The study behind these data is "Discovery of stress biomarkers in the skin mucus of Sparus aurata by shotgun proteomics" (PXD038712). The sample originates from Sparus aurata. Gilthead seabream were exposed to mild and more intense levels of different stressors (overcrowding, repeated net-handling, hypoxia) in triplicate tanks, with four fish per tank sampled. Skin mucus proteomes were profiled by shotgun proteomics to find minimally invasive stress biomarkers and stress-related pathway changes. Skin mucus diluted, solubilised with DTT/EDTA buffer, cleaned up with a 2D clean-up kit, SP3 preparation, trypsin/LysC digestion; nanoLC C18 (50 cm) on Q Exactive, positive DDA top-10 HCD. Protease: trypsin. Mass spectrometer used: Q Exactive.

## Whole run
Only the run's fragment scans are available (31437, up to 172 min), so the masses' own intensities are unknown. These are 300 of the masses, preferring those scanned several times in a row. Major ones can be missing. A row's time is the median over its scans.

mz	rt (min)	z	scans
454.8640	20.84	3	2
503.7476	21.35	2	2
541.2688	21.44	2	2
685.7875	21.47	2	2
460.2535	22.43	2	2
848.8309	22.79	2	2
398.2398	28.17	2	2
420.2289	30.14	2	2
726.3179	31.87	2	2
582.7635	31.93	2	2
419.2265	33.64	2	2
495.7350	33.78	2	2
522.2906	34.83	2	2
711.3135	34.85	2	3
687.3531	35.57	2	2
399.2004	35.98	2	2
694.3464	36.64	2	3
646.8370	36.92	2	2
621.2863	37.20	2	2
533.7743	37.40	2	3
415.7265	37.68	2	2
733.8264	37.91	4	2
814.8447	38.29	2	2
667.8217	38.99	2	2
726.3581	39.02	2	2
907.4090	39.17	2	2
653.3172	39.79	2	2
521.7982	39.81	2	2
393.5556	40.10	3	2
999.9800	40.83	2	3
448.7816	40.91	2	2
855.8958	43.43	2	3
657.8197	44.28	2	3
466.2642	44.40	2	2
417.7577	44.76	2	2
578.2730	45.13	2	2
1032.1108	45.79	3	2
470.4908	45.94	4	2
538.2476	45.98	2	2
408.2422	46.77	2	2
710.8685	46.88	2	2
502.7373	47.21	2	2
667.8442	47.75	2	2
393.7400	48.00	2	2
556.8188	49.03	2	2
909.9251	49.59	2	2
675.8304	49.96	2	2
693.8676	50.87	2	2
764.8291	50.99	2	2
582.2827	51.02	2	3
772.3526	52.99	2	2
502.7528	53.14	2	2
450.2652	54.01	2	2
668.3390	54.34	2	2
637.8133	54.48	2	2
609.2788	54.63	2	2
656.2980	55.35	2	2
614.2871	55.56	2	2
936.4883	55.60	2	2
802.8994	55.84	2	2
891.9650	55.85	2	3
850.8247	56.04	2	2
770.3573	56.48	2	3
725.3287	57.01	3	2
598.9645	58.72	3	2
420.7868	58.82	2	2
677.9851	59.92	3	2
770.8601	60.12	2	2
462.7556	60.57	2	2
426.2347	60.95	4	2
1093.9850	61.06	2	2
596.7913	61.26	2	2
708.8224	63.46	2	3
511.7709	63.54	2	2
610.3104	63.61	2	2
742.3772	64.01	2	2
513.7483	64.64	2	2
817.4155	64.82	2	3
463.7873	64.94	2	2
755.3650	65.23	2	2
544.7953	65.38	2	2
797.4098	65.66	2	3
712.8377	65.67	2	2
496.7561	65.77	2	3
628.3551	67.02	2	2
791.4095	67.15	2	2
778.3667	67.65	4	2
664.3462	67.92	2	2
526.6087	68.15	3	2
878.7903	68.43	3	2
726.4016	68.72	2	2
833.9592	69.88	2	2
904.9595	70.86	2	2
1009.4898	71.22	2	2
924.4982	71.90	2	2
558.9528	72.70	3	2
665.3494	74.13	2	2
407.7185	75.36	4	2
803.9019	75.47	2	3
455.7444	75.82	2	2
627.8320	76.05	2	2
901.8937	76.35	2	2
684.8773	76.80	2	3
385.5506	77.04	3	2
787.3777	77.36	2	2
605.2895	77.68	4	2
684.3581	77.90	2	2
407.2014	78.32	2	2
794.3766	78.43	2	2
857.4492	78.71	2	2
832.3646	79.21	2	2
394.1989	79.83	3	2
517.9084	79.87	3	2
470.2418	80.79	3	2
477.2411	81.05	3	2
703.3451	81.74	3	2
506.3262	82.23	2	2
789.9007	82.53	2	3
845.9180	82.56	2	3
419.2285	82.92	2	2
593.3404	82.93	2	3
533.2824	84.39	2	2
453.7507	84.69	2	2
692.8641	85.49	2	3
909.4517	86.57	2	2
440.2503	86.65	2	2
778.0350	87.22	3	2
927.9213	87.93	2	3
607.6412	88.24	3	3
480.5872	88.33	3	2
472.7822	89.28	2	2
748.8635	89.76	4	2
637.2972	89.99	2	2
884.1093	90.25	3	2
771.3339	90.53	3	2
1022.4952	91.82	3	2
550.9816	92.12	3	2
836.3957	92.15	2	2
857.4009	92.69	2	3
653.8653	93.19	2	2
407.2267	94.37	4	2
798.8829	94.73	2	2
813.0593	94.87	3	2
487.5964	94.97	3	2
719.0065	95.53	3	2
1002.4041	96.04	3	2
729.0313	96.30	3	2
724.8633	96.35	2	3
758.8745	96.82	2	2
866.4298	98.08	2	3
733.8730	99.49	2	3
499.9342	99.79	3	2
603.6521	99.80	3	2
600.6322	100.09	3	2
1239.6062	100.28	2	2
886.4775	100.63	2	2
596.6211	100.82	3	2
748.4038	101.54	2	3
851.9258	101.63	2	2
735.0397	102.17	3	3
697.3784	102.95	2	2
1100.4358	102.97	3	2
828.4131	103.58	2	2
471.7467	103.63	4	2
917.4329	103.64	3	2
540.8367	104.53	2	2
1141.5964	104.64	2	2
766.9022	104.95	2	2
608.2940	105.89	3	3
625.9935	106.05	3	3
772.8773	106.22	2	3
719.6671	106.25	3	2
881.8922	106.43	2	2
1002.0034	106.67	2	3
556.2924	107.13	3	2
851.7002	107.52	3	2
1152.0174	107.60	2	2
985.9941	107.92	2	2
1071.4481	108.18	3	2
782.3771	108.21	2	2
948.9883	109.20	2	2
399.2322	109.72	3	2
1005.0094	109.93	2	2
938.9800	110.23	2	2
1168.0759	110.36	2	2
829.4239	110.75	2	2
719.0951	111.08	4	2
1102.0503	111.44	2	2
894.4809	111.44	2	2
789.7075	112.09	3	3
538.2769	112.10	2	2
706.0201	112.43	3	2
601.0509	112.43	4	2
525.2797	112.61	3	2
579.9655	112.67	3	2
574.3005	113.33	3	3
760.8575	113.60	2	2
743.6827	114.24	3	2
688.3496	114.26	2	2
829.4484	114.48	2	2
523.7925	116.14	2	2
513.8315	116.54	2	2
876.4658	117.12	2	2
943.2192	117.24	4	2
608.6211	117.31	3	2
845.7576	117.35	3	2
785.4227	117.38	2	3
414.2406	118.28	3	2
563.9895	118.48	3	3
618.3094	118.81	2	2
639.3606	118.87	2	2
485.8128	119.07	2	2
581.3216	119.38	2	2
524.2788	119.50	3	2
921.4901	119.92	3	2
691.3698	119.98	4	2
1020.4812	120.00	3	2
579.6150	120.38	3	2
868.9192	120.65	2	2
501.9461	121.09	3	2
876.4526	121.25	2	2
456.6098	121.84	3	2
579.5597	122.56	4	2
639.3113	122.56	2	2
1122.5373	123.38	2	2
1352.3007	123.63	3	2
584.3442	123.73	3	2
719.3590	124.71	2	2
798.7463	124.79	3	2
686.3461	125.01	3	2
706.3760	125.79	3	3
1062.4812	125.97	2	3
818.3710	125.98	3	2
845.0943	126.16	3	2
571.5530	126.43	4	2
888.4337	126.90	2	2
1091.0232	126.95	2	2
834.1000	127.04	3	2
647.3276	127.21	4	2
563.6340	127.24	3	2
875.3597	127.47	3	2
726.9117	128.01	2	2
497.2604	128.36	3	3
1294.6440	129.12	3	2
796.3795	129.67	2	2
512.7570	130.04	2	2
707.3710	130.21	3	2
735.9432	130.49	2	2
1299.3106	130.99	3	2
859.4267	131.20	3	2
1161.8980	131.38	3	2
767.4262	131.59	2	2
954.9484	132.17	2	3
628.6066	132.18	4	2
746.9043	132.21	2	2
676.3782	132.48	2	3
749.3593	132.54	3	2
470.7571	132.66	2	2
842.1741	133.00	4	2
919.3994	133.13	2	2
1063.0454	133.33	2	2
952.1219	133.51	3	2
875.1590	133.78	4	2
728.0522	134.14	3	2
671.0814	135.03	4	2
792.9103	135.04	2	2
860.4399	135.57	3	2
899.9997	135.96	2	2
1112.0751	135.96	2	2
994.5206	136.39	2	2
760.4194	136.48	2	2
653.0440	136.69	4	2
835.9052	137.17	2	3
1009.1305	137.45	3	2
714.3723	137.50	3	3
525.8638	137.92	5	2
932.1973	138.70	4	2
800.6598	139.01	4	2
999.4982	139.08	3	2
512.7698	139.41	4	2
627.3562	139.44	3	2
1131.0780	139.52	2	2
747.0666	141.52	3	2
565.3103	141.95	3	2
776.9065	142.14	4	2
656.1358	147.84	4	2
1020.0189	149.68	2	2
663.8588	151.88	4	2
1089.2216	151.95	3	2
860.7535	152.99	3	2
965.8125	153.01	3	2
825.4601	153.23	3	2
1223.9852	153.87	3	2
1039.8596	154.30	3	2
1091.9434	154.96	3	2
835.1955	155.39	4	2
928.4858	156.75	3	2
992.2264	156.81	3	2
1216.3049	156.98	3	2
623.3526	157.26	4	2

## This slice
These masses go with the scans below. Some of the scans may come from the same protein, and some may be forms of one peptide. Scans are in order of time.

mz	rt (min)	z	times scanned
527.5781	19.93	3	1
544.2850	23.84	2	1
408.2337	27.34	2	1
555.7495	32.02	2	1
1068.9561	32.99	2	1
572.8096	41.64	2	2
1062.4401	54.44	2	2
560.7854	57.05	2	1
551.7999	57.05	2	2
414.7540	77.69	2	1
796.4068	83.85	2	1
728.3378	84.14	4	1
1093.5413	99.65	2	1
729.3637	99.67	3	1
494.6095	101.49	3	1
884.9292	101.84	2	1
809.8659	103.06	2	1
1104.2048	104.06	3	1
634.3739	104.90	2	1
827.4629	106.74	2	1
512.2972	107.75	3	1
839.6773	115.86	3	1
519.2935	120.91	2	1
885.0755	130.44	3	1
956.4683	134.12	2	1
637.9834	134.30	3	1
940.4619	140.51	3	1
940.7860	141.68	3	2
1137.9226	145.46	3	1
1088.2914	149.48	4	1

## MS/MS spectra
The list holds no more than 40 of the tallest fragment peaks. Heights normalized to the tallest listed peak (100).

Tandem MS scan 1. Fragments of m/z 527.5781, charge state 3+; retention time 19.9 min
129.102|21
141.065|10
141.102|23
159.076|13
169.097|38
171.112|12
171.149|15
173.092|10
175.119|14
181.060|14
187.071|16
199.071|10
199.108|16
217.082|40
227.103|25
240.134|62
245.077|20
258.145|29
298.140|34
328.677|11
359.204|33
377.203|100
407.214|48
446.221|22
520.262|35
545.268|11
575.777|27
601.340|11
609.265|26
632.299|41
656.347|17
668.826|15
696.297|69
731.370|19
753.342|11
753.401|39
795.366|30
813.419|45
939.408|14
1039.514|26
Ranked matches:
  DEPAEPEPDNKPSR (90%)
Protein: Huntingtin (HTT, A0A671YLK0)
Peak assignments:
129.102|21 unknown
141.065|10 unknown
141.102|23 unknown
159.076|13 unknown
169.097|38 unknown
171.112|12 unknown
171.149|15 unknown
173.092|10 unknown
175.119|14 y1
181.060|14 unknown
187.071|16 unknown
199.071|10 unknown
199.108|16 unknown
217.082|40 a2
227.103|25 unknown
240.134|62 unknown
245.077|20 b2
258.145|29 unknown
298.140|34 internal-EPA
328.677|11 unknown
359.204|33 y3
377.203|100 unknown
407.214|48 y7 2+
446.221|22 y12 3+
520.262|35 y9 2+
545.268|11 unknown
575.777|27 y10-H2O 2+
601.340|11 y5
609.265|26 unknown
632.299|41 unknown
656.347|17 unknown
668.826|15 y12 2+
696.297|69 unknown
731.370|19 unknown
753.342|11 unknown
753.401|39 unknown
795.366|30 unknown
813.419|45 y7
939.408|14 unknown
1039.514|26 y9

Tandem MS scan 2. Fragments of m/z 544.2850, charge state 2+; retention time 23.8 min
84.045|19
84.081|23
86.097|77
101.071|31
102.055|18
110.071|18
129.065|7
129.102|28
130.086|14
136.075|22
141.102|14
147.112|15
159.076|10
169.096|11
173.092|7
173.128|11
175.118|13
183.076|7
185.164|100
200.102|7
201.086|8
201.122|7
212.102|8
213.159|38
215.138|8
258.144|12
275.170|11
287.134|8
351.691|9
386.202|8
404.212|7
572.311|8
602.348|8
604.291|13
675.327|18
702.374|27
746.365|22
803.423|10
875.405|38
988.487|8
Ranked matches:
  VLEAAAEEQK (99%)
Protein: Rab11 family-interacting protein 1-like (rab11fip1a, A0A671U9P5)
Peak assignments:
84.045|19 Imm-E-H2O
84.081|23 Imm-K-NH3
86.097|77 Imm-L/I
101.071|31 Imm-Q
102.055|18 Imm-E
110.071|18 unknown
129.065|7 unknown
129.102|28 y1-H2O
130.086|14 y1-NH3
136.075|22 unknown
141.102|14 unknown
147.112|15 y1
159.076|10 unknown
169.096|11 unknown
173.092|7 internal-EA-CO
173.128|11 unknown
175.118|13 unknown
183.076|7 internal-EA-H2O
185.164|100 a2
200.102|7 unknown
201.086|8 internal-EA
201.122|7 unknown
212.102|8 unknown
213.159|38 b2
215.138|8 unknown
258.144|12 y2-NH3
275.170|11 y2
287.134|8 unknown
351.691|9 unknown
386.202|8 y3-H2O
404.212|7 y3
572.311|8 unknown
602.348|8 unknown
604.291|13 y5
675.327|18 y6
702.374|27 unknown
746.365|22 y7
803.423|10 unknown
875.405|38 y8
988.487|8 y9

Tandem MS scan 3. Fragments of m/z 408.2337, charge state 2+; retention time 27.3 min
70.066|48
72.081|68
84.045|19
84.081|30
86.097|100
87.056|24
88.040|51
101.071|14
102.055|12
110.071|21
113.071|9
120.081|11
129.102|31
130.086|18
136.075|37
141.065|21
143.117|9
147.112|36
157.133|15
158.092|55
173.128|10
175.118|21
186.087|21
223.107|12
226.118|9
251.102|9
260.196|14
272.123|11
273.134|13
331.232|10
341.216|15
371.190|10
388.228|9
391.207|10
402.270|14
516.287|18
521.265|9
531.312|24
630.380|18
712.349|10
Ranked matches:
  NAVEAAIK (99%)
Protein: Aldehyde dehydrogenase 16 family, member A1 (aldh16a1, A0A671X9Q7)
Peak assignments:
70.066|48 unknown
72.081|68 Imm-V
84.045|19 Imm-E-H2O
84.081|30 Imm-K-NH3
86.097|100 Imm-L/I
87.056|24 a1
88.040|51 unknown
101.071|14 unknown
102.055|12 Imm-E
110.071|21 unknown
113.071|9 unknown
120.081|11 unknown
129.102|31 y1-H2O
130.086|18 y1-NH3
136.075|37 unknown
141.065|21 unknown
143.117|9 unknown
147.112|36 y1
157.133|15 unknown
158.092|55 a2
173.128|10 unknown
175.118|21 unknown
186.087|21 b2
223.107|12 unknown
226.118|9 unknown
251.102|9 unknown
260.196|14 y2
272.123|11 internal-EAA
273.134|13 unknown
331.232|10 y3
341.216|15 unknown
371.190|10 internal-AVEA
388.228|9 unknown
391.207|10 unknown
402.270|14 y4
516.287|18 unknown
521.265|9 unknown
531.312|24 y5
630.380|18 y6
712.349|10 unknown

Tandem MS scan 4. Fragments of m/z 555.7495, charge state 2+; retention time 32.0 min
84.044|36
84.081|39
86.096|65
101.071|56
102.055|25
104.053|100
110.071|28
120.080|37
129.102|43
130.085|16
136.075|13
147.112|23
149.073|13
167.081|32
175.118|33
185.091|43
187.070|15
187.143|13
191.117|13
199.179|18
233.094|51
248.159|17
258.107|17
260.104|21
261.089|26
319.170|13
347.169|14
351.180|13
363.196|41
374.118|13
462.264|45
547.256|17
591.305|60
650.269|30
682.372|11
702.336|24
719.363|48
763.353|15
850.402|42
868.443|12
Ranked matches:
  EMMQEVSTR (99%)
Protein: Interferon-induced protein 44-like (LOC115591089, A0A671V4W5)
Peak assignments:
84.044|36 Imm-E-H2O
84.081|39 unknown
86.096|65 unknown
101.071|56 Imm-Q
102.055|25 a1
104.053|100 Imm-M
110.071|28 unknown
120.080|37 unknown
129.102|43 unknown
130.085|16 unknown
136.075|13 unknown
147.112|23 unknown
149.073|13 unknown
167.081|32 unknown
175.118|33 y1
185.091|43 unknown
187.070|15 unknown
187.143|13 unknown
191.117|13 unknown
199.179|18 unknown
233.094|51 a2
248.159|17 unknown
258.107|17 internal-QE
260.104|21 internal-MQ
261.089|26 b2
319.170|13 unknown
347.169|14 unknown
351.180|13 y6-H2O 2+
363.196|41 y3
374.118|13 b3-H2O
462.264|45 y4
547.256|17 unknown
591.305|60 y5
650.269|30 unknown
682.372|11 unknown
702.336|24 y6-NH3
719.363|48 y6
763.353|15 unknown
850.402|42 y7
868.443|12 unknown
Probable co-eluting peptide: FAQISEDSGR, charge 2, m/z 555.27; its peaks: y3 319.170, b3 347.169, y6 650.269, y7 763.353

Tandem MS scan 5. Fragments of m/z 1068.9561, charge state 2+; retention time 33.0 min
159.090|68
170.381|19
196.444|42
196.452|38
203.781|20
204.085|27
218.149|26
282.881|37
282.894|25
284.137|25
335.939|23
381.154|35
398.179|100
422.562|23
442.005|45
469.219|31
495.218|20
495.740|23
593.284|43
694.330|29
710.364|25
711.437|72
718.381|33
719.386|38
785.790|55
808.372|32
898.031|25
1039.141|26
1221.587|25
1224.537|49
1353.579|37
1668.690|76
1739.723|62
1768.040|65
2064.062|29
Ranked matches:
  NPWAGEEEGSSNANTSGSTNK (90%)
Protein: Huntingtin (HTT, A0A671YLK0)
Peak assignments:
159.090|68 Imm-W
170.381|19 unknown
196.444|42 unknown
196.452|38 unknown
203.781|20 unknown
204.085|27 unknown
218.149|26 unknown
282.881|37 unknown
282.894|25 unknown
284.137|25 internal-PW
335.939|23 unknown
381.154|35 b3-NH3
398.179|100 b3
422.562|23 unknown
442.005|45 unknown
469.219|31 b4
495.218|20 unknown
495.740|23 unknown
593.284|43 y6
694.330|29 y7
710.364|25 unknown
711.437|72 unknown
718.381|33 unknown
719.386|38 unknown
785.790|55 unknown
808.372|32 y8
898.031|25 unknown
1039.141|26 unknown
1221.587|25 unknown
1224.537|49 y13
1353.579|37 y14
1668.690|76 y17
1739.723|62 y18
1768.040|65 unknown
2064.062|29 unknown

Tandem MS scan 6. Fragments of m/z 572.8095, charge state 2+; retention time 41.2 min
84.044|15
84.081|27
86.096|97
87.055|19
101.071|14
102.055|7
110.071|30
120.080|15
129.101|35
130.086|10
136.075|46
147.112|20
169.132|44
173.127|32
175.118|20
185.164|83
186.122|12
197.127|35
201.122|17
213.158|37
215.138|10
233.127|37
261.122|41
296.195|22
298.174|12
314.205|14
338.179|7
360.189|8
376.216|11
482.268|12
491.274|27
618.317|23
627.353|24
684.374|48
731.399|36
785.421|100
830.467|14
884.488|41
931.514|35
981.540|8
Ranked matches:
  YPVTGPANAVR (99%)
Protein: Interferon-induced protein 44-like (LOC115591089, A0A671V4W5)
Peak assignments:
84.044|15 unknown
84.081|27 unknown
86.096|97 unknown
87.055|19 Imm-N
101.071|14 unknown
102.055|7 unknown
110.071|30 unknown
120.080|15 unknown
129.101|35 unknown
130.086|10 unknown
136.075|46 Imm-Y
147.112|20 unknown
169.132|44 unknown
173.127|32 unknown
175.118|20 y1
185.164|83 unknown
186.122|12 unknown
197.127|35 unknown
201.122|17 unknown
213.158|37 unknown
215.138|10 unknown
233.127|37 a2
261.122|41 b2
296.195|22 unknown
298.174|12 internal-PVT
314.205|14 unknown
338.179|7 unknown
360.189|8 b3
376.216|11 unknown
482.268|12 y10-H2O 2+
491.274|27 y10 2+
618.317|23 unknown
627.353|24 y6
684.374|48 y7
731.399|36 unknown
785.421|100 y8
830.467|14 unknown
884.488|41 y9
931.514|35 unknown
981.540|8 y10
Probable co-eluting peptide: VLTVINQTQK, charge 2, m/z 572.34; its peaks: y1 147.112, b2 213.158, b3 314.205, y3 376.216, y5 618.317, y6 731.399, y7 830.467, y8 931.514

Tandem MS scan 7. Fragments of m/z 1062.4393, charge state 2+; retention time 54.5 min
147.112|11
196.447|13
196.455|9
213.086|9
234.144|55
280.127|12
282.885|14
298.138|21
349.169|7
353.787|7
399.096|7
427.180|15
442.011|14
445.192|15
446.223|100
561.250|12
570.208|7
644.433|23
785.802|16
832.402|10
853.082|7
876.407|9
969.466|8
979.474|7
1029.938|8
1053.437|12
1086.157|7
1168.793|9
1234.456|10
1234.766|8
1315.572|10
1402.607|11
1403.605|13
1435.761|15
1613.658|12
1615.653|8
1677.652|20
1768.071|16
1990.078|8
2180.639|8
Ranked matches:
  GSN[+0.9840]GGIMSSFLMGC[+57.0215]YDPDSK (60%)
  something unlisted (40%)
Protein: DNA ligase (LIG3, A0A671V693), if the peptide is right
Peak assignments:
147.112|11 y1
196.447|13 unknown
196.455|9 unknown
213.086|9 unknown
234.144|55 y2
280.127|12 unknown
282.885|14 unknown
298.138|21 unknown
349.169|7 y3
353.787|7 unknown
399.096|7 unknown
427.180|15 unknown
442.011|14 unknown
445.192|15 unknown
446.223|100 y4
561.250|12 y5
570.208|7 unknown
644.433|23 unknown
785.802|16 unknown
832.402|10 unknown
853.082|7 unknown
876.407|9 unknown
969.466|8 unknown
979.474|7 unknown
1029.938|8 unknown
1053.437|12 prec-H2O 2+
1086.157|7 unknown
1168.793|9 unknown
1234.456|10 unknown
1234.766|8 unknown
1315.572|10 unknown
1402.607|11 unknown
1403.605|13 unknown
1435.761|15 unknown
1613.658|12 unknown
1615.653|8 unknown
1677.652|20 unknown
1768.071|16 unknown
1990.078|8 unknown
2180.639|8 unknown

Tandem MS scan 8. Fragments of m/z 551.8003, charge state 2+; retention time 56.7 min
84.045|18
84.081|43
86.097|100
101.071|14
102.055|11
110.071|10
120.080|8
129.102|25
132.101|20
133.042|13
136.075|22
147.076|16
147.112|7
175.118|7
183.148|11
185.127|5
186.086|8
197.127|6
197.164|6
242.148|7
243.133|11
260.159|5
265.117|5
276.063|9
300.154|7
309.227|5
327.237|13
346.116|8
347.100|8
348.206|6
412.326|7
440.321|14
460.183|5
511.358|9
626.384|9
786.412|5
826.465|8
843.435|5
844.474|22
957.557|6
Ranked matches:
  KVVIADC[+57.0215]GQL (99%)
Protein: Peptidyl-prolyl cis-trans isomerase (LOC115592636, A0A671YKH6)
Peak assignments:
84.045|18 Imm-Q-NH3
84.081|43 Imm-K-NH3
86.097|100 Imm-L/I
101.071|14 Imm-Q
102.055|11 unknown
110.071|10 unknown
120.080|8 unknown
129.102|25 unknown
132.101|20 y1
133.042|13 Imm-C(cam)
136.075|22 unknown
147.076|16 unknown
147.112|7 unknown
175.118|7 unknown
183.148|11 unknown
185.127|5 unknown
186.086|8 unknown
197.127|6 unknown
197.164|6 unknown
242.148|7 y2-H2O
243.133|11 y2-NH3
260.159|5 y2
265.117|5 unknown
276.063|9 unknown
300.154|7 y3-NH3
309.227|5 b3-H2O
327.237|13 b3
346.116|8 internal-C[+57.0215]GQ
347.100|8 internal-ADC[+57.0215]
348.206|6 unknown
412.326|7 a4
440.321|14 b4
460.183|5 y4-NH3
511.358|9 b5
626.384|9 b6
786.412|5 b7
826.465|8 unknown
843.435|5 b8
844.474|22 unknown
957.557|6 unknown

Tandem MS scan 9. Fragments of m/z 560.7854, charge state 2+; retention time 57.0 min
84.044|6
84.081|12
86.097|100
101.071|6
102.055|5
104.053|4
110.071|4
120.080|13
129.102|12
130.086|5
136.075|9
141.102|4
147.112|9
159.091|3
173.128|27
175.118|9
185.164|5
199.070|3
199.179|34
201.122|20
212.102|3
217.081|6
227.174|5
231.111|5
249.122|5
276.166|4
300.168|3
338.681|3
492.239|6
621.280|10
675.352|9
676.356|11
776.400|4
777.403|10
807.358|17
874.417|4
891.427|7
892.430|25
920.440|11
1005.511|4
Ranked matches:
  TVIWESETR (99%)
Protein: Interferon-induced protein 44-like (LOC115591089, A0A671V4W5)
Peak assignments:
84.044|6 Imm-E-H2O
84.081|12 unknown
86.097|100 Imm-L/I
101.071|6 unknown
102.055|5 Imm-E
104.053|4 unknown
110.071|4 unknown
120.080|13 unknown
129.102|12 unknown
130.086|5 unknown
136.075|9 unknown
141.102|4 unknown
147.112|9 unknown
159.091|3 Imm-W
173.128|27 a2
175.118|9 y1
185.164|5 unknown
199.070|3 internal-ES-H2O
199.179|34 unknown
201.122|20 b2
212.102|3 unknown
217.081|6 internal-ES
227.174|5 unknown
231.111|5 unknown
249.122|5 unknown
276.166|4 y2
300.168|3 internal-IW
338.681|3 unknown
492.239|6 y4
621.280|10 y5
675.352|9 unknown
676.356|11 unknown
776.400|4 unknown
777.403|10 unknown
807.358|17 y6
874.417|4 unknown
891.427|7 unknown
892.430|25 unknown
920.440|11 y7
1005.511|4 unknown

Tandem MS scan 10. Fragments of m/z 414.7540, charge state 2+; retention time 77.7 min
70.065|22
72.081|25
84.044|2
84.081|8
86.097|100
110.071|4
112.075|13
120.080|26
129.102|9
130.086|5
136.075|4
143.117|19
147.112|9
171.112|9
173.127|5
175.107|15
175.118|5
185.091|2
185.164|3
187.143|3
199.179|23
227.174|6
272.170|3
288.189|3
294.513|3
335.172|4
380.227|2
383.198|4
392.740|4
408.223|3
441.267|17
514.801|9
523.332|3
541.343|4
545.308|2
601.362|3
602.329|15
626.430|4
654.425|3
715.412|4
Ranked matches:
  LLGPLGMK (99%)
Protein: Glycogen debranching enzyme (AGL, A0A671UFB2)
Peak assignments:
70.065|22 Imm-P
72.081|25 unknown
84.044|2 unknown
84.081|8 Imm-K-NH3
86.097|100 Imm-L/I
110.071|4 unknown
112.075|13 unknown
120.080|26 unknown
129.102|9 y1-H2O
130.086|5 y1-NH3
136.075|4 unknown
143.117|19 internal-LG-CO
147.112|9 y1
171.112|9 internal-LG
173.127|5 unknown
175.107|15 unknown
175.118|5 unknown
185.091|2 unknown
185.164|3 unknown
187.143|3 unknown
199.179|23 a2
227.174|6 b2
272.170|3 unknown
288.189|3 unknown
294.513|3 unknown
335.172|4 y3
380.227|2 unknown
383.198|4 unknown
392.740|4 unknown
408.223|3 unknown
441.267|17 unknown
514.801|9 unknown
523.332|3 unknown
541.343|4 unknown
545.308|2 y5
601.362|3 unknown
602.329|15 y6
626.430|4 unknown
654.425|3 unknown
715.412|4 y7

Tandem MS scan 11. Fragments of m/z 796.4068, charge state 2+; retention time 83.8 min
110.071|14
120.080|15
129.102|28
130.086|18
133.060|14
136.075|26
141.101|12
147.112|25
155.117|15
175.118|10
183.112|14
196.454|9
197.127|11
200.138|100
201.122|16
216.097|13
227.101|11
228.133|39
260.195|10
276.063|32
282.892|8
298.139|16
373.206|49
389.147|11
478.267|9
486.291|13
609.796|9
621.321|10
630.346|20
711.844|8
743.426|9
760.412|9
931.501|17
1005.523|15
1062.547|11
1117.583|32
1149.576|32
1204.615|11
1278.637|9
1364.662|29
Ranked matches:
  NISQSMSTLGSLPEK (99%)
Protein: Rab11 family-interacting protein 1-like (rab11fip1a, A0A671U9P5)
Peak assignments:
110.071|14 unknown
120.080|15 unknown
129.102|28 y1-H2O
130.086|18 y1-NH3
133.060|14 unknown
136.075|26 unknown
141.101|12 unknown
147.112|25 y1
155.117|15 unknown
175.118|10 unknown
183.112|14 internal-IS-H2O
196.454|9 unknown
197.127|11 unknown
200.138|100 a2
201.122|16 internal-IS
216.097|13 internal-SQ
227.101|11 internal-PE
228.133|39 b2
260.195|10 unknown
276.063|32 unknown
282.892|8 unknown
298.139|16 b3-NH3
373.206|49 y3
389.147|11 unknown
478.267|9 unknown
486.291|13 y4
609.796|9 unknown
621.321|10 unknown
630.346|20 y6
711.844|8 unknown
743.426|9 y7
760.412|9 unknown
931.501|17 y9
1005.523|15 unknown
1062.547|11 y10
1117.583|32 unknown
1149.576|32 y11
1204.615|11 unknown
1278.637|9 unknown
1364.662|29 y13

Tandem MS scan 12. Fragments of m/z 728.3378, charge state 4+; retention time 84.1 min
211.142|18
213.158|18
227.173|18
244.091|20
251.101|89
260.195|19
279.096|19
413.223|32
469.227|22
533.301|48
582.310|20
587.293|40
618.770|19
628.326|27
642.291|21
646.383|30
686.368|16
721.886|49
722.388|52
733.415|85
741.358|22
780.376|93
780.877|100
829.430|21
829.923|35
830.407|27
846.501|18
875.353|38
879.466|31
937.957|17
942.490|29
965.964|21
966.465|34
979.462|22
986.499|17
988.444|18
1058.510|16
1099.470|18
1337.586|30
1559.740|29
Ranked matches:
  DYDGASSVGQGSQVPLLHDQDVGGDHTR (90%)
Protein: Lipolysis stimulated lipoprotein receptor (lsr, A0A671Y9D8)
Peak assignments:
211.142|18 unknown
213.158|18 unknown
227.173|18 unknown
244.091|20 internal-DGA
251.101|89 a2
260.195|19 unknown
279.096|19 b2
413.223|32 y3
469.227|22 unknown
533.301|48 unknown
582.310|20 unknown
587.293|40 unknown
618.770|19 y11 2+
628.326|27 unknown
642.291|21 y6
646.383|30 unknown
686.368|16 unknown
721.886|49 unknown
722.388|52 unknown
733.415|85 unknown
741.358|22 y7
780.376|93 y14 2+
780.877|100 y14 2+ isotope
829.430|21 unknown
829.923|35 unknown
830.407|27 unknown
846.501|18 unknown
875.353|38 unknown
879.466|31 unknown
937.957|17 unknown
942.490|29 unknown
965.964|21 y18 2+
966.465|34 y18 2+ isotope
979.462|22 unknown
986.499|17 unknown
988.444|18 unknown
1058.510|16 y20 2+
1099.470|18 y10
1337.586|30 unknown
1559.740|29 y14

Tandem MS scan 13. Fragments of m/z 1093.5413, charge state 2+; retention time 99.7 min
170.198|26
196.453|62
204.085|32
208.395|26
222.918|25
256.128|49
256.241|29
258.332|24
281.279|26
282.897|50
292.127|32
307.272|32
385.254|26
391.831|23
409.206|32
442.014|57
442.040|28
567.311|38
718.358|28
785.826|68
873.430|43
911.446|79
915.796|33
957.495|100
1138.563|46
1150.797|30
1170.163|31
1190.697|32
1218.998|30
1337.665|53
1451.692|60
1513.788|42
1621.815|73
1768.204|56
Ranked matches:
  TTAYQGLNAQNITNEAFTTK (90%)
Protein: Rab11 family-interacting protein 1-like (rab11fip1a, A0A671U9P5)
Peak assignments:
170.198|26 unknown
196.453|62 unknown
204.085|32 unknown
208.395|26 unknown
222.918|25 unknown
256.128|49 b3-H2O
256.241|29 unknown
258.332|24 unknown
281.279|26 unknown
282.897|50 unknown
292.127|32 unknown
307.272|32 unknown
385.254|26 unknown
391.831|23 unknown
409.206|32 unknown
442.014|57 unknown
442.040|28 unknown
567.311|38 y5
718.358|28 unknown
785.826|68 unknown
873.430|43 unknown
911.446|79 y8
915.796|33 unknown
957.495|100 unknown
1138.563|46 y10
1150.797|30 unknown
1170.163|31 unknown
1190.697|32 unknown
1218.998|30 unknown
1337.665|53 y12
1451.692|60 y13
1513.788|42 unknown
1621.815|73 y15
1768.204|56 unknown

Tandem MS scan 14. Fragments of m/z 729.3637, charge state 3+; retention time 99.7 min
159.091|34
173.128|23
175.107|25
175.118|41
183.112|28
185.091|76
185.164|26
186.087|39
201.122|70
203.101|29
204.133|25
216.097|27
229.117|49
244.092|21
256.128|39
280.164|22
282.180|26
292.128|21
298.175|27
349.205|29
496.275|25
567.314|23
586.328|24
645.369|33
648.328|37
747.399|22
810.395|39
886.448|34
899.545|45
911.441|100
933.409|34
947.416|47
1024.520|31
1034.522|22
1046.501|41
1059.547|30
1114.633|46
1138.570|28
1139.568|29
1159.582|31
The same neutral mass as scan 13, in a different charge state and at about the same time. The peaks in common include scan 13's y5, y8 and y10.
Ranked matches:
  TTAYQGLNAQNITNEAFTTK (90%)
Protein: Rab11 family-interacting protein 1-like (rab11fip1a, A0A671U9P5)
Peak assignments:
159.091|34 unknown
173.128|23 unknown
175.107|25 y3 2+
175.118|41 unknown
183.112|28 unknown
185.091|76 b2-H2O
185.164|26 unknown
186.087|39 unknown
201.122|70 unknown
203.101|29 b2
204.133|25 unknown
216.097|27 unknown
229.117|49 unknown
244.092|21 unknown
256.128|39 b3-H2O
280.164|22 unknown
282.180|26 unknown
292.128|21 unknown
298.175|27 unknown
349.205|29 y3
496.275|25 y4
567.314|23 y5
586.328|24 unknown
645.369|33 unknown
648.328|37 unknown
747.399|22 unknown
810.395|39 y7
886.448|34 unknown
899.545|45 unknown
911.441|100 y8
933.409|34 unknown
947.416|47 unknown
1024.520|31 y9
1034.522|22 unknown
1046.501|41 unknown
1059.547|30 unknown
1114.633|46 unknown
1138.570|28 y10
1139.568|29 y10 isotope
1159.582|31 unknown

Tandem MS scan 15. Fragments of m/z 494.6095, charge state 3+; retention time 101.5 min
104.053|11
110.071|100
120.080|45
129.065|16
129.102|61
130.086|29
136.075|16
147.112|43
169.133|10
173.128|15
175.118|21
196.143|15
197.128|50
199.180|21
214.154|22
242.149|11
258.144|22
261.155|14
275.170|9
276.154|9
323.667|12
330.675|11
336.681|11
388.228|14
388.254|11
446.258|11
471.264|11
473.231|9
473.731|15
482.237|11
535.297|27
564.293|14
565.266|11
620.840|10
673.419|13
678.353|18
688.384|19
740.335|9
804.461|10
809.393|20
Ranked matches:
  QLLGEHMTAILQK (99%)
Protein: Cullin-4A (CUL4A, A0A671THT0)
Peak assignments:
104.053|11 Imm-M
110.071|100 Imm-H
120.080|45 unknown
129.065|16 unknown
129.102|61 y1-H2O
130.086|29 y1-NH3
136.075|16 unknown
147.112|43 y1
169.133|10 unknown
173.128|15 unknown
175.118|21 unknown
196.143|15 unknown
197.128|50 unknown
199.180|21 unknown
214.154|22 a2
242.149|11 b2
258.144|22 y2-NH3
261.155|14 unknown
275.170|9 y2
276.154|9 unknown
323.667|12 unknown
330.675|11 b6-H2O 2+
336.681|11 unknown
388.228|14 unknown
388.254|11 y3
446.258|11 unknown
471.264|11 y8 2+
473.231|9 unknown
473.731|15 unknown
482.237|11 b9-H2O 2+
535.297|27 unknown
564.293|14 y10 2+
565.266|11 unknown
620.840|10 y11 2+
673.419|13 y6
678.353|18 b6
688.384|19 unknown
740.335|9 unknown
804.461|10 y7
809.393|20 b7

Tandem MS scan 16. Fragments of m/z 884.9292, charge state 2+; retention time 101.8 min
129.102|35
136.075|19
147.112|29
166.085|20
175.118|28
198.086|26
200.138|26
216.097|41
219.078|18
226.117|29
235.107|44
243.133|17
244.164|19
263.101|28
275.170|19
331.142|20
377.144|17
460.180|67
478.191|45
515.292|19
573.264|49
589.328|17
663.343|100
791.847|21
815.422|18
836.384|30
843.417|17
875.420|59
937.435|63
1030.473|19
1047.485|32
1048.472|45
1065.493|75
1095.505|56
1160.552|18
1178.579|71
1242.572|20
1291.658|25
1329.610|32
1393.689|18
Ranked matches:
  DFNTLIQTC[+57.0215]SSNIQK (99%)
Protein: Syntaxin-12 (STX12, A0A671W866)
Peak assignments:
129.102|35 y1-H2O
136.075|19 unknown
147.112|29 y1
166.085|20 unknown
175.118|28 unknown
198.086|26 unknown
200.138|26 unknown
216.097|41 unknown
219.078|18 unknown
226.117|29 unknown
235.107|44 a2
243.133|17 unknown
244.164|19 unknown
263.101|28 b2
275.170|19 y2
331.142|20 unknown
377.144|17 b3
460.180|67 b4-H2O
478.191|45 b4
515.292|19 unknown
573.264|49 b5-H2O
589.328|17 y5
663.343|100 unknown
791.847|21 unknown
815.422|18 unknown
836.384|30 y7
843.417|17 unknown
875.420|59 unknown
937.435|63 y8
1030.473|19 unknown
1047.485|32 y9-H2O
1048.472|45 y9-NH3
1065.493|75 y9
1095.505|56 unknown
1160.552|18 unknown
1178.579|71 y10
1242.572|20 unknown
1291.658|25 y11
1329.610|32 unknown
1393.689|18 unknown
Probable co-eluting peptide: TGGPQSFGYPDPDYLR, charge 2, m/z 885.41; its peaks: y1 175.118, b3 216.097, y5 663.343, y7 875.420, y9 1095.505, y10 1242.572, y11 1329.610

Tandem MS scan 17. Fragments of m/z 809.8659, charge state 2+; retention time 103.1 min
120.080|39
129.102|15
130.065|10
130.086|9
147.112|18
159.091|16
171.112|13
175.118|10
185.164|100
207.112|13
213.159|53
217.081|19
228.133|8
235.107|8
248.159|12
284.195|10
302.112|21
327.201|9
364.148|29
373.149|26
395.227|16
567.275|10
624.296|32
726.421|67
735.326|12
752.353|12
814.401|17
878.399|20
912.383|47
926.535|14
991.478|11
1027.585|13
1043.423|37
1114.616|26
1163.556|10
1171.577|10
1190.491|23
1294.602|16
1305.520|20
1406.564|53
Ranked matches:
  VITDFMC[+57.0215]QGGDFTK (99%)
Protein: Peptidyl-prolyl cis-trans isomerase (LOC115592636, A0A671YKH6)
Peak assignments:
120.080|39 Imm-F
129.102|15 y1-H2O
130.065|10 unknown
130.086|9 y1-NH3
147.112|18 y1
159.091|16 unknown
171.112|13 unknown
175.118|10 unknown
185.164|100 a2
207.112|13 unknown
213.159|53 b2
217.081|19 internal-TD
228.133|8 unknown
235.107|8 unknown
248.159|12 y2
284.195|10 unknown
302.112|21 unknown
327.201|9 unknown
364.148|29 internal-TDF
373.149|26 unknown
395.227|16 y3
567.275|10 y5
624.296|32 y6
726.421|67 unknown
735.326|12 y7-NH3
752.353|12 y7
814.401|17 unknown
878.399|20 unknown
912.383|47 y8
926.535|14 unknown
991.478|11 unknown
1027.585|13 unknown
1043.423|37 y9
1114.616|26 unknown
1163.556|10 unknown
1171.577|10 unknown
1190.491|23 y10
1294.602|16 unknown
1305.520|20 y11
1406.564|53 y12

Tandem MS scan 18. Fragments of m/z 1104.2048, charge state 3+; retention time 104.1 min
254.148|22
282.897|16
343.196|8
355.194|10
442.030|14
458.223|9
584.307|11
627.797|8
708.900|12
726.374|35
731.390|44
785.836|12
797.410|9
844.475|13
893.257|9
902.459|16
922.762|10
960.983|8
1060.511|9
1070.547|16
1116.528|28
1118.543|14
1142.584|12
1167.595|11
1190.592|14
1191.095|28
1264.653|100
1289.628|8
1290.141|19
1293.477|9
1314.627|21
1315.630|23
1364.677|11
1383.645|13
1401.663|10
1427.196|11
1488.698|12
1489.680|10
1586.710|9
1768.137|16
Ranked matches:
  ATVADTSSPTPPVTSHPLDGDPPPAPELVMADK (90%)
Protein: Huntingtin (HTT, A0A671YLK0)
Peak assignments:
254.148|22 b3-H2O
282.897|16 unknown
343.196|8 b4
355.194|10 unknown
442.030|14 unknown
458.223|9 b5
584.307|11 y11 2+
627.797|8 unknown
708.900|12 unknown
726.374|35 unknown
731.390|44 unknown
785.836|12 unknown
797.410|9 unknown
844.475|13 unknown
893.257|9 unknown
902.459|16 y8
922.762|10 unknown
960.983|8 unknown
1060.511|9 unknown
1070.547|16 y10
1116.528|28 unknown
1118.543|14 unknown
1142.584|12 unknown
1167.595|11 y11
1190.592|14 y23 2+
1191.095|28 y23 2+ isotope
1264.653|100 y12
1289.628|8 y25 2+
1290.141|19 unknown
1293.477|9 unknown
1314.627|21 unknown
1315.630|23 unknown
1364.677|11 unknown
1383.645|13 unknown
1401.663|10 unknown
1427.196|11 y28 2+
1488.698|12 unknown
1489.680|10 unknown
1586.710|9 unknown
1768.137|16 unknown

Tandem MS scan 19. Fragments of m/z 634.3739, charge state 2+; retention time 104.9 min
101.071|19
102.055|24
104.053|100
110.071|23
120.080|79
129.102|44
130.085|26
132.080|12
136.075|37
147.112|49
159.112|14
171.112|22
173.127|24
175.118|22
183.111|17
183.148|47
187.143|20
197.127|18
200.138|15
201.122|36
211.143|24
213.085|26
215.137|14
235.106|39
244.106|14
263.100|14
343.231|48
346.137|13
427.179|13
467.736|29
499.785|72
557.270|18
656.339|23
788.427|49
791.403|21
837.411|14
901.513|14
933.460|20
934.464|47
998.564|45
Ranked matches:
  LGVPLSC[+57.0215]VVPVK (99%)
Protein: Interferon-induced protein 44-like (LOC115591089, A0A671V4W5)
Peak assignments:
101.071|19 unknown
102.055|24 unknown
104.053|100 unknown
110.071|23 unknown
120.080|79 unknown
129.102|44 y1-H2O
130.085|26 y1-NH3
132.080|12 unknown
136.075|37 unknown
147.112|49 y1
159.112|14 unknown
171.112|22 b2
173.127|24 unknown
175.118|22 unknown
183.111|17 unknown
183.148|47 unknown
187.143|20 unknown
197.127|18 unknown
200.138|15 unknown
201.122|36 unknown
211.143|24 unknown
213.085|26 unknown
215.137|14 unknown
235.106|39 unknown
244.106|14 unknown
263.100|14 unknown
343.231|48 y3
346.137|13 unknown
427.179|13 unknown
467.736|29 unknown
499.785|72 y9 2+
557.270|18 internal-PLSC[+57.0215]V
656.339|23 internal-PLSC[+57.0215]VV
788.427|49 y7
791.403|21 unknown
837.411|14 unknown
901.513|14 y8
933.460|20 unknown
934.464|47 unknown
998.564|45 y9

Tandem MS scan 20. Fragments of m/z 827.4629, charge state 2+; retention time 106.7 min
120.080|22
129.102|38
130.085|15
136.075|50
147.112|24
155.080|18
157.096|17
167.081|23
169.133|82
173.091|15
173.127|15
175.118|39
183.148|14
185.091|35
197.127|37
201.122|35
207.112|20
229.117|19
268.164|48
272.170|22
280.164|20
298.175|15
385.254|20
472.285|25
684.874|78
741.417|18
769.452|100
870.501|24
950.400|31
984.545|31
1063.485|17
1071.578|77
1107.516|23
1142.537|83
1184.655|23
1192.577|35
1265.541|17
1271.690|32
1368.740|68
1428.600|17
Ranked matches:
  ATLPSLSNTPSLSPIR (99%)
Protein: Huntingtin (HTT, A0A671YLK0)
Peak assignments:
120.080|22 unknown
129.102|38 unknown
130.085|15 unknown
136.075|50 unknown
147.112|24 unknown
155.080|18 b2-H2O
157.096|17 internal-PS-CO
167.081|23 internal-PS-H2O
169.133|82 unknown
173.091|15 b2
173.127|15 internal-SL-CO
175.118|39 y1
183.148|14 unknown
185.091|35 internal-PS
197.127|37 unknown
201.122|35 internal-SL
207.112|20 unknown
229.117|19 unknown
268.164|48 b3-H2O
272.170|22 unknown
280.164|20 internal-LPS-H2O
298.175|15 internal-LPS
385.254|20 y3
472.285|25 y4
684.874|78 y13 2+
741.417|18 y14 2+
769.452|100 y7
870.501|24 y8
950.400|31 unknown
984.545|31 y9
1063.485|17 unknown
1071.578|77 y10
1107.516|23 unknown
1142.537|83 unknown
1184.655|23 y11
1192.577|35 unknown
1265.541|17 unknown
1271.690|32 y12
1368.740|68 y13
1428.600|17 unknown

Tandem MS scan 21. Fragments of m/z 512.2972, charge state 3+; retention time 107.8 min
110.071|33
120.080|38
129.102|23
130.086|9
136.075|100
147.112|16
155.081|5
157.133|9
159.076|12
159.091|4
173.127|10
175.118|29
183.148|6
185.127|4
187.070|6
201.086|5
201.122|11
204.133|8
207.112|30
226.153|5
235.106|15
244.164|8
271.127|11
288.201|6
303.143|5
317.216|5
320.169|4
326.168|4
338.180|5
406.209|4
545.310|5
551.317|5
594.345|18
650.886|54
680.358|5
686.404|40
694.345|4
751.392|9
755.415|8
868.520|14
Ranked matches:
  YAIYRPGVLLVDR (90%)
Protein: Protein HTATIP2 (HTATIP2, A0A671VLP6)
Peak assignments:
110.071|33 unknown
120.080|38 unknown
129.102|23 unknown
130.086|9 unknown
136.075|100 Imm-Y
147.112|16 unknown
155.081|5 internal-PG
157.133|9 internal-AI-CO
159.076|12 unknown
159.091|4 unknown
173.127|10 unknown
175.118|29 y1
183.148|6 unknown
185.127|4 internal-AI
187.070|6 unknown
201.086|5 unknown
201.122|11 unknown
204.133|8 unknown
207.112|30 a2
226.153|5 unknown
235.106|15 b2
244.164|8 unknown
271.127|11 unknown
288.201|6 unknown
303.143|5 unknown
317.216|5 unknown
320.169|4 internal-YR
326.168|4 unknown
338.180|5 unknown
406.209|4 unknown
545.310|5 unknown
551.317|5 unknown
594.345|18 y10 2+
650.886|54 y11 2+
680.358|5 unknown
686.404|40 y12 2+
694.345|4 unknown
751.392|9 unknown
755.415|8 unknown
868.520|14 y8

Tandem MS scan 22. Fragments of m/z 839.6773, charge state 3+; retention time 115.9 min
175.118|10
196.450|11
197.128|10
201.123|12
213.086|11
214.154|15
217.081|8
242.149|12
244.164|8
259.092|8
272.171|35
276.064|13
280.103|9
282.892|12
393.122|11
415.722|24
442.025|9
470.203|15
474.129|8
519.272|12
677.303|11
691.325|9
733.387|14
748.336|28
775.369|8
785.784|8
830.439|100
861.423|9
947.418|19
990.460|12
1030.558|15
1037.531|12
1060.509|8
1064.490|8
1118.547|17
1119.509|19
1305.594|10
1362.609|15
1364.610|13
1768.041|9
Ranked matches:
  C[+57.0215]DSEEQEDGGGC[+57.0215]YSIPGWETLK (60%)
  something unlisted (40%)
Protein: Glycogen debranching enzyme (AGL, A0A671UFB2), if the peptide is right
Peak assignments:
175.118|10 unknown
196.450|11 unknown
197.128|10 unknown
201.123|12 unknown
213.086|11 unknown
214.154|15 unknown
217.081|8 unknown
242.149|12 unknown
244.164|8 unknown
259.092|8 unknown
272.171|35 unknown
276.064|13 b2
280.103|9 unknown
282.892|12 unknown
393.122|11 unknown
415.722|24 y7 2+
442.025|9 unknown
470.203|15 internal-PGWE
474.129|8 b4-H2O
519.272|12 unknown
677.303|11 unknown
691.325|9 unknown
733.387|14 y6
748.336|28 unknown
775.369|8 unknown
785.784|8 unknown
830.439|100 y7
861.423|9 unknown
947.418|19 unknown
990.460|12 unknown
1030.558|15 y9
1037.531|12 unknown
1060.509|8 unknown
1064.490|8 unknown
1118.547|17 unknown
1119.509|19 unknown
1305.594|10 unknown
1362.609|15 unknown
1364.610|13 unknown
1768.041|9 unknown

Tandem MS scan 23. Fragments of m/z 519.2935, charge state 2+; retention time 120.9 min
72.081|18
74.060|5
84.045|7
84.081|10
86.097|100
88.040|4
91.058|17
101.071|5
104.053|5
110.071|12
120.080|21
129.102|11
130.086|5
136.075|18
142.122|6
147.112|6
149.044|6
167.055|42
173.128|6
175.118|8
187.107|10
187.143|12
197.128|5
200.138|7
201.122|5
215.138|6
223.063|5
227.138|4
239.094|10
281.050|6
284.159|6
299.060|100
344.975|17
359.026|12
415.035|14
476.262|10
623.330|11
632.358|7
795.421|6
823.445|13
Ranked matches:
  LTSLFGMIR (99%)
Protein: Rab11 family-interacting protein 1-like (rab11fip1a, A0A671U9P5)
Peak assignments:
72.081|18 unknown
74.060|5 Imm-T
84.045|7 unknown
84.081|10 unknown
86.097|100 Imm-L/I
88.040|4 unknown
91.058|17 unknown
101.071|5 unknown
104.053|5 Imm-M
110.071|12 unknown
120.080|21 Imm-F
129.102|11 unknown
130.086|5 unknown
136.075|18 unknown
142.122|6 unknown
147.112|6 unknown
149.044|6 unknown
167.055|42 unknown
173.128|6 unknown
175.118|8 y1
187.107|10 unknown
187.143|12 a2
197.128|5 b2-H2O
200.138|7 unknown
201.122|5 unknown
215.138|6 b2
223.063|5 unknown
227.138|4 unknown
239.094|10 unknown
281.050|6 unknown
284.159|6 b3-H2O
299.060|100 unknown
344.975|17 unknown
359.026|12 unknown
415.035|14 unknown
476.262|10 y4
623.330|11 y5
632.358|7 unknown
795.421|6 unknown
823.445|13 y7

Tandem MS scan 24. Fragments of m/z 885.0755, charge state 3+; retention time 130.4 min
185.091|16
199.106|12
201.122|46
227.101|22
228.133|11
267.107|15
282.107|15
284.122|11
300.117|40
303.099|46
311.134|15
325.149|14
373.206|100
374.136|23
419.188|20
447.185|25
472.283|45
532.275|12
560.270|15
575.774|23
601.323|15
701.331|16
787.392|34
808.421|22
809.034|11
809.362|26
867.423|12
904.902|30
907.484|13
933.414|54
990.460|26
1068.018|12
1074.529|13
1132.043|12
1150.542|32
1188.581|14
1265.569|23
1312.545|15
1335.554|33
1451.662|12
Ranked matches:
  DIPSDFLGPEMSVDGPEEHEPSLR (90%)
Protein: Rab11 family-interacting protein 1-like (rab11fip1a, A0A671U9P5)
Peak assignments:
185.091|16 unknown
199.106|12 unknown
201.122|46 a2
227.101|22 unknown
228.133|11 y4-NH3 2+
267.107|15 unknown
282.107|15 internal-PSD-H2O
284.122|11 internal-GPE
300.117|40 internal-PSD
303.099|46 unknown
311.134|15 unknown
325.149|14 unknown
373.206|100 unknown
374.136|23 unknown
419.188|20 unknown
447.185|25 internal-PSDF
472.283|45 y4
532.275|12 unknown
560.270|15 internal-PSDFL
575.774|23 y10 2+
601.323|15 y5
701.331|16 unknown
787.392|34 unknown
808.421|22 unknown
809.034|11 y22 3+
809.362|26 y22 3+ isotope
867.423|12 y7
904.902|30 y16 2+
907.484|13 unknown
933.414|54 y17 2+
990.460|26 unknown
1068.018|12 unknown
1074.529|13 unknown
1132.043|12 unknown
1150.542|32 y10
1188.581|14 unknown
1265.569|23 y11
1312.545|15 unknown
1335.554|33 unknown
1451.662|12 y13

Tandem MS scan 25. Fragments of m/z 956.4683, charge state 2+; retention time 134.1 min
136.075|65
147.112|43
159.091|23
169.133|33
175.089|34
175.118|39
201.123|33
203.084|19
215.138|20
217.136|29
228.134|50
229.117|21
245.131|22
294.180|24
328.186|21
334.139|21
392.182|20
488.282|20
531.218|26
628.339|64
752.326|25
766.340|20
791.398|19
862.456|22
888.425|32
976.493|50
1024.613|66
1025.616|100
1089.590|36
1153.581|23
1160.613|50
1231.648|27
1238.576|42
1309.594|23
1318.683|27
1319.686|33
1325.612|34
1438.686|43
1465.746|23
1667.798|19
Ranked matches:
  LMSDFSAALNNFQAVQR (99%)
Protein: Syntaxin-12 (STX12, A0A671W866)
Peak assignments:
136.075|65 unknown
147.112|43 unknown
159.091|23 unknown
169.133|33 unknown
175.089|34 unknown
175.118|39 y1
201.123|33 unknown
203.084|19 unknown
215.138|20 unknown
217.136|29 a2
228.134|50 unknown
229.117|21 unknown
245.131|22 b2
294.180|24 unknown
328.186|21 unknown
334.139|21 unknown
392.182|20 unknown
488.282|20 unknown
531.218|26 unknown
628.339|64 unknown
752.326|25 b7
766.340|20 unknown
791.398|19 unknown
862.456|22 y7
888.425|32 unknown
976.493|50 y8
1024.613|66 unknown
1025.616|100 unknown
1089.590|36 unknown
1153.581|23 unknown
1160.613|50 y10
1231.648|27 y11
1238.576|42 unknown
1309.594|23 unknown
1318.683|27 y12
1319.686|33 y12 isotope
1325.612|34 unknown
1438.686|43 unknown
1465.746|23 y13
1667.798|19 y15

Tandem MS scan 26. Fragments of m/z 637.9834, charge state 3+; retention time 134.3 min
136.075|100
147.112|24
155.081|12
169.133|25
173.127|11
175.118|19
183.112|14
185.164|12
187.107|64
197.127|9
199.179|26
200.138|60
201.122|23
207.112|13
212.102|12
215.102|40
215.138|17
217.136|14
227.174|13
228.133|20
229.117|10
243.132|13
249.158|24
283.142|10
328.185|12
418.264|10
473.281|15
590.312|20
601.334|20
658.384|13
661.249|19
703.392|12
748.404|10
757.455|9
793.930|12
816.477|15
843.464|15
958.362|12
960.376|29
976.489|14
Ranked matches:
  LMSDFSAALNNFQAVQR (90%)
Protein: Syntaxin-12 (STX12, A0A671W866)
Peak assignments:
136.075|100 unknown
147.112|24 unknown
155.081|12 unknown
169.133|25 unknown
173.127|11 unknown
175.118|19 y1
183.112|14 unknown
185.164|12 unknown
187.107|64 unknown
197.127|9 unknown
199.179|26 unknown
200.138|60 unknown
201.122|23 unknown
207.112|13 unknown
212.102|12 unknown
215.102|40 unknown
215.138|17 unknown
217.136|14 a2
227.174|13 unknown
228.133|20 unknown
229.117|10 unknown
243.132|13 unknown
249.158|24 unknown
283.142|10 unknown
328.185|12 unknown
418.264|10 unknown
473.281|15 y4
590.312|20 unknown
601.334|20 y5
658.384|13 unknown
661.249|19 unknown
703.392|12 unknown
748.404|10 y6
757.455|9 unknown
793.930|12 unknown
816.477|15 unknown
843.464|15 unknown
958.362|12 unknown
960.376|29 unknown
976.489|14 y8

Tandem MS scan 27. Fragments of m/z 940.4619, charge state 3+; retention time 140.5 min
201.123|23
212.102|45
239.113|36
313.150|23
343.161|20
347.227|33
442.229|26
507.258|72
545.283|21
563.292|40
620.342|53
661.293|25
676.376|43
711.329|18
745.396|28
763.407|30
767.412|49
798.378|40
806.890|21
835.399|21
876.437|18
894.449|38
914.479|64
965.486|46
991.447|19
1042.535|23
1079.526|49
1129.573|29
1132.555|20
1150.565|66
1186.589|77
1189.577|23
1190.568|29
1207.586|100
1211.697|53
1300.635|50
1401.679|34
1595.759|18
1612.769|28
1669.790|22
Ranked matches:
  HTGPGILSMANAGPNTNGSQFFLC[+57.0215]TVK (99%)
Protein: Peptidyl-prolyl cis-trans isomerase (LOC115592636, A0A671YKH6)
Peak assignments:
201.123|23 internal-LS
212.102|45 internal-PN
239.113|36 b2
313.150|23 internal-PNT
343.161|20 unknown
347.227|33 y3
442.229|26 unknown
507.258|72 y4
545.283|21 b6-H2O
563.292|40 b6
620.342|53 y5
661.293|25 unknown
676.376|43 b7
711.329|18 unknown
745.396|28 b8-H2O
763.407|30 b8
767.412|49 y6
798.378|40 y14-NH3 2+
806.890|21 y14 2+
835.399|21 y15 2+
876.437|18 b9-H2O
894.449|38 b9
914.479|64 y7
965.486|46 b10
991.447|19 unknown
1042.535|23 y8
1079.526|49 b11
1129.573|29 y9
1132.555|20 b12-H2O
1150.565|66 b12
1186.589|77 y10
1189.577|23 b13-H2O
1190.568|29 b13-NH3
1207.586|100 b13
1211.697|53 unknown
1300.635|50 y11
1401.679|34 y12
1595.759|18 y14-NH3
1612.769|28 y14
1669.790|22 y15

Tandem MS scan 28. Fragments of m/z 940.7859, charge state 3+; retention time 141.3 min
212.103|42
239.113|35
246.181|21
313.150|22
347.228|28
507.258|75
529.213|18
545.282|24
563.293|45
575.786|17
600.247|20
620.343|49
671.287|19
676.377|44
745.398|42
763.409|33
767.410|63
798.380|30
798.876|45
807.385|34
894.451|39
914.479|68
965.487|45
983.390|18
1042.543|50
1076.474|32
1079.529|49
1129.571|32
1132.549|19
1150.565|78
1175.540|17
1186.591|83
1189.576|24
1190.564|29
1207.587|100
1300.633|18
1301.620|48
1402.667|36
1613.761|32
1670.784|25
Relative to scan 27, the neutral mass is about 0.97 Da heavier. Recurring here: scan 27's y3, y4, y5, y6, y7, y8, y9 and y10. Shifted by that mass, divided by the ion's charge: that scan's y11 to 1301.620, y12 to 1402.667, y14 to 1613.761, y14 2+ to 807.385, y15 to 1670.784.
Ranked matches:
  HTGPGILSMANAGPNTN[+0.9840]GSQFFLC[+57.0215]TVK (95%)
Protein: Peptidyl-prolyl cis-trans isomerase (LOC115592636, A0A671YKH6)
Peak assignments:
212.103|42 internal-PN
239.113|35 b2
246.181|21 y2
313.150|22 internal-PNT
347.228|28 y3
507.258|75 y4
529.213|18 unknown
545.282|24 b6-H2O
563.293|45 b6
575.786|17 b12 2+
600.247|20 unknown
620.343|49 y5
671.287|19 unknown
676.377|44 b7
745.398|42 b8-H2O
763.409|33 b8
767.410|63 y6
798.380|30 y14-H2O 2+
798.876|45 y14-NH3 2+
807.385|34 y14 2+
894.451|39 b9
914.479|68 y7
965.487|45 b10
983.390|18 unknown
1042.543|50 y8
1076.474|32 unknown
1079.529|49 b11
1129.571|32 y9
1132.549|19 b12-H2O
1150.565|78 b12
1175.540|17 unknown
1186.591|83 y10
1189.576|24 b13-H2O
1190.564|29 b13-NH3
1207.587|100 b13
1300.633|18 unknown
1301.620|48 y11
1402.667|36 y12
1613.761|32 y14
1670.784|25 y15

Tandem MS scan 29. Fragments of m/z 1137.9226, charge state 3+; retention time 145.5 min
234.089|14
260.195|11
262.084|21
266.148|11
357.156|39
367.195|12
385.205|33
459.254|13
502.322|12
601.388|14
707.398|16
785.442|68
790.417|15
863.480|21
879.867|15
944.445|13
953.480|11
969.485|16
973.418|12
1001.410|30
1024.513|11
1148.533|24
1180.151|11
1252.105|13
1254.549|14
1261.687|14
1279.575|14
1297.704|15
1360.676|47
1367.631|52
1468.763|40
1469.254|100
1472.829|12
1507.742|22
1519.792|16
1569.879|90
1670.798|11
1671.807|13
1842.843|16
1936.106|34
Ranked matches:
  ITC[+57.0215]TPDMAYGATGHPGVIPPNATLIFDVELLK (90%)
Protein: peptidylprolyl isomerase (FKBP1B, A0A671UJ52)
Peak assignments:
234.089|14 unknown
260.195|11 y2
262.084|21 unknown
266.148|11 unknown
357.156|39 b3-H2O
367.195|12 unknown
385.205|33 unknown
459.254|13 unknown
502.322|12 y4
601.388|14 y5
707.398|16 unknown
785.442|68 y14 2+
790.417|15 unknown
863.480|21 y7
879.867|15 unknown
944.445|13 unknown
953.480|11 unknown
969.485|16 unknown
973.418|12 unknown
1001.410|30 unknown
1024.513|11 unknown
1148.533|24 unknown
1180.151|11 y23 2+
1252.105|13 unknown
1254.549|14 unknown
1261.687|14 y24 2+
1279.575|14 unknown
1297.704|15 unknown
1360.676|47 unknown
1367.631|52 unknown
1468.763|40 y28 2+
1469.254|100 y28 2+ isotope
1472.829|12 y13
1507.742|22 unknown
1519.792|16 unknown
1569.879|90 y14
1670.798|11 unknown
1671.807|13 unknown
1842.843|16 b18
1936.106|34 y18

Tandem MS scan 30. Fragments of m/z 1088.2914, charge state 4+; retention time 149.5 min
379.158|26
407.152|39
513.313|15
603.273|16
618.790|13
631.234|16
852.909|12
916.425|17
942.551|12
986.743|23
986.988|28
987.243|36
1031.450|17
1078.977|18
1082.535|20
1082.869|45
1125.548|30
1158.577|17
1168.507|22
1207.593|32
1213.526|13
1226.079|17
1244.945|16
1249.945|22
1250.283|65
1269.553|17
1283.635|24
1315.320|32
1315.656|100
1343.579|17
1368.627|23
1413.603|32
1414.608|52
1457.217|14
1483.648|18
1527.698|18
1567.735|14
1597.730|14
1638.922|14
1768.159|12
Ranked matches:
  YGGEPVGAFVQPSLRPLMPSIAHAMFLDVTHDNEC[+57.0215]PIQR (90%)
Protein: Glycogen debranching enzyme (AGL, A0A671UFB2)
Peak assignments:
379.158|26 a4
407.152|39 b4
513.313|15 y4
603.273|16 b6
618.790|13 unknown
631.234|16 unknown
852.909|12 unknown
916.425|17 y7
942.551|12 unknown
986.743|23 unknown
986.988|28 unknown
987.243|36 unknown
1031.450|17 y8
1078.977|18 unknown
1082.535|20 y28 3+
1082.869|45 y28 3+ isotope
1125.548|30 unknown
1158.577|17 unknown
1168.507|22 y9
1207.593|32 unknown
1213.526|13 unknown
1226.079|17 y21 2+
1244.945|16 unknown
1249.945|22 y33 3+
1250.283|65 y33 3+ isotope
1269.553|17 y10
1283.635|24 unknown
1315.320|32 y35 3+
1315.656|100 y35 3+ isotope
1343.579|17 unknown
1368.627|23 y11
1413.603|32 unknown
1414.608|52 unknown
1457.217|14 unknown
1483.648|18 y12
1527.698|18 unknown
1567.735|14 unknown
1597.730|14 unknown
1638.922|14 unknown
1768.159|12 unknown

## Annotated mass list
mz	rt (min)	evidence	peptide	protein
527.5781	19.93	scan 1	DEPAEPEPDNKPSR	HTT
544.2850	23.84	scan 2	VLEAAAEEQK	rab11fip1a
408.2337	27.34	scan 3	NAVEAAIK	aldh16a1
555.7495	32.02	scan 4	EMMQEVSTR	Interferon-induced protein 44-like (A0A671V4W5)
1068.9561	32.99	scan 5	NPWAGEEEGSSNANTSGSTNK	HTT
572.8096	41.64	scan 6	YPVTGPANAVR	Interferon-induced protein 44-like (A0A671V4W5)
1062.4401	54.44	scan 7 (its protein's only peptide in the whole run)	GSN[+0.9840]GGIMSSFLMGC[+57.0215]YDPDSK (uncertain)	LIG3, if the peptide is right (rests on one peptide)
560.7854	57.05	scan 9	TVIWESETR	Interferon-induced protein 44-like (A0A671V4W5)
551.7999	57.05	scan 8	KVVIADC[+57.0215]GQL	Peptidyl-prolyl cis-trans isomerase (A0A671YKH6)
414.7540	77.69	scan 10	LLGPLGMK	AGL
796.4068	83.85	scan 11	NISQSMSTLGSLPEK	rab11fip1a
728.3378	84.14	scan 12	DYDGASSVGQGSQVPLLHDQDVGGDHTR	lsr
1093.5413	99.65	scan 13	TTAYQGLNAQNITNEAFTTK	rab11fip1a
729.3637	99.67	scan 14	TTAYQGLNAQNITNEAFTTK	rab11fip1a
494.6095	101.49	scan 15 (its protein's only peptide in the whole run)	QLLGEHMTAILQK	CUL4A (rests on one peptide)
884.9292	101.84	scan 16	DFNTLIQTC[+57.0215]SSNIQK	STX12
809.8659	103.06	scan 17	VITDFMC[+57.0215]QGGDFTK	Peptidyl-prolyl cis-trans isomerase (A0A671YKH6)
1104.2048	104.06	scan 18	ATVADTSSPTPPVTSHPLDGDPPPAPELVMADK	HTT
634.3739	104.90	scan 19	LGVPLSC[+57.0215]VVPVK	Interferon-induced protein 44-like (A0A671V4W5)
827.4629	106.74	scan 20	ATLPSLSNTPSLSPIR	HTT
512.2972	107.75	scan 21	YAIYRPGVLLVDR	HTATIP2
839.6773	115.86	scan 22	C[+57.0215]DSEEQEDGGGC[+57.0215]YSIPGWETLK (uncertain)	AGL, if the peptide is right
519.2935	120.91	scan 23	LTSLFGMIR	rab11fip1a
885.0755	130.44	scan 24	DIPSDFLGPEMSVDGPEEHEPSLR	rab11fip1a
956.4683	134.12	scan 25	LMSDFSAALNNFQAVQR	STX12
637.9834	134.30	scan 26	LMSDFSAALNNFQAVQR	STX12
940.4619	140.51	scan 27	HTGPGILSMANAGPNTNGSQFFLC[+57.0215]TVK	Peptidyl-prolyl cis-trans isomerase (A0A671YKH6)
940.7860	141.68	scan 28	HTGPGILSMANAGPNTN[+0.9840]GSQFFLC[+57.0215]TVK	Peptidyl-prolyl cis-trans isomerase (A0A671YKH6)
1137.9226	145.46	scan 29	ITC[+57.0215]TPDMAYGATGHPGVIPPNATLIFDVELLK	FKBP1B
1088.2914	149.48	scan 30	YGGEPVGAFVQPSLRPLMPSIAHAMFLDVTHDNEC[+57.0215]PIQR	AGL

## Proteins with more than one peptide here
- Scans 1, 5, 18 and 20: 4 peptides of Huntingtin (HTT, A0A671YLK0). These scans cover residues 598-611, 1074-1094, 1140-1155 and 2051-2083 of its 3130 residues.
- Scans 2, 11, 13, 14, 23 and 24: 5 peptides of Rab11 family-interacting protein 1-like (rab11fip1a, A0A671U9P5). These scans cover residues 230-244, 442-451, 462-470, 699-722 and 1034-1053 of its 1234 residues.
- Scans 4, 6, 9 and 19: 4 peptides of Interferon-induced protein 44-like (LOC115591089, A0A671V4W5). These scans cover residues 200-210, 275-283 and 487-507 of its 552 residues.
- Scans 8, 17, 27 and 28: 3 peptides of Peptidyl-prolyl cis-trans isomerase (LOC115592636, A0A671YKH6). These scans cover residues 56-69, 92-118 and 155-164 of its 164 residues.
- Scans 10 and 30: 2 peptides of Glycogen debranching enzyme (AGL, A0A671UFB2). These scans cover residues 606-644 and 1418-1425 of its 1542 residues. Scan 22 may belong here too.
- Scans 16, 25 and 26: 2 peptides of Syntaxin-12 (STX12, A0A671W866). These scans cover residues 33-47 and 118-134 of its 286 residues.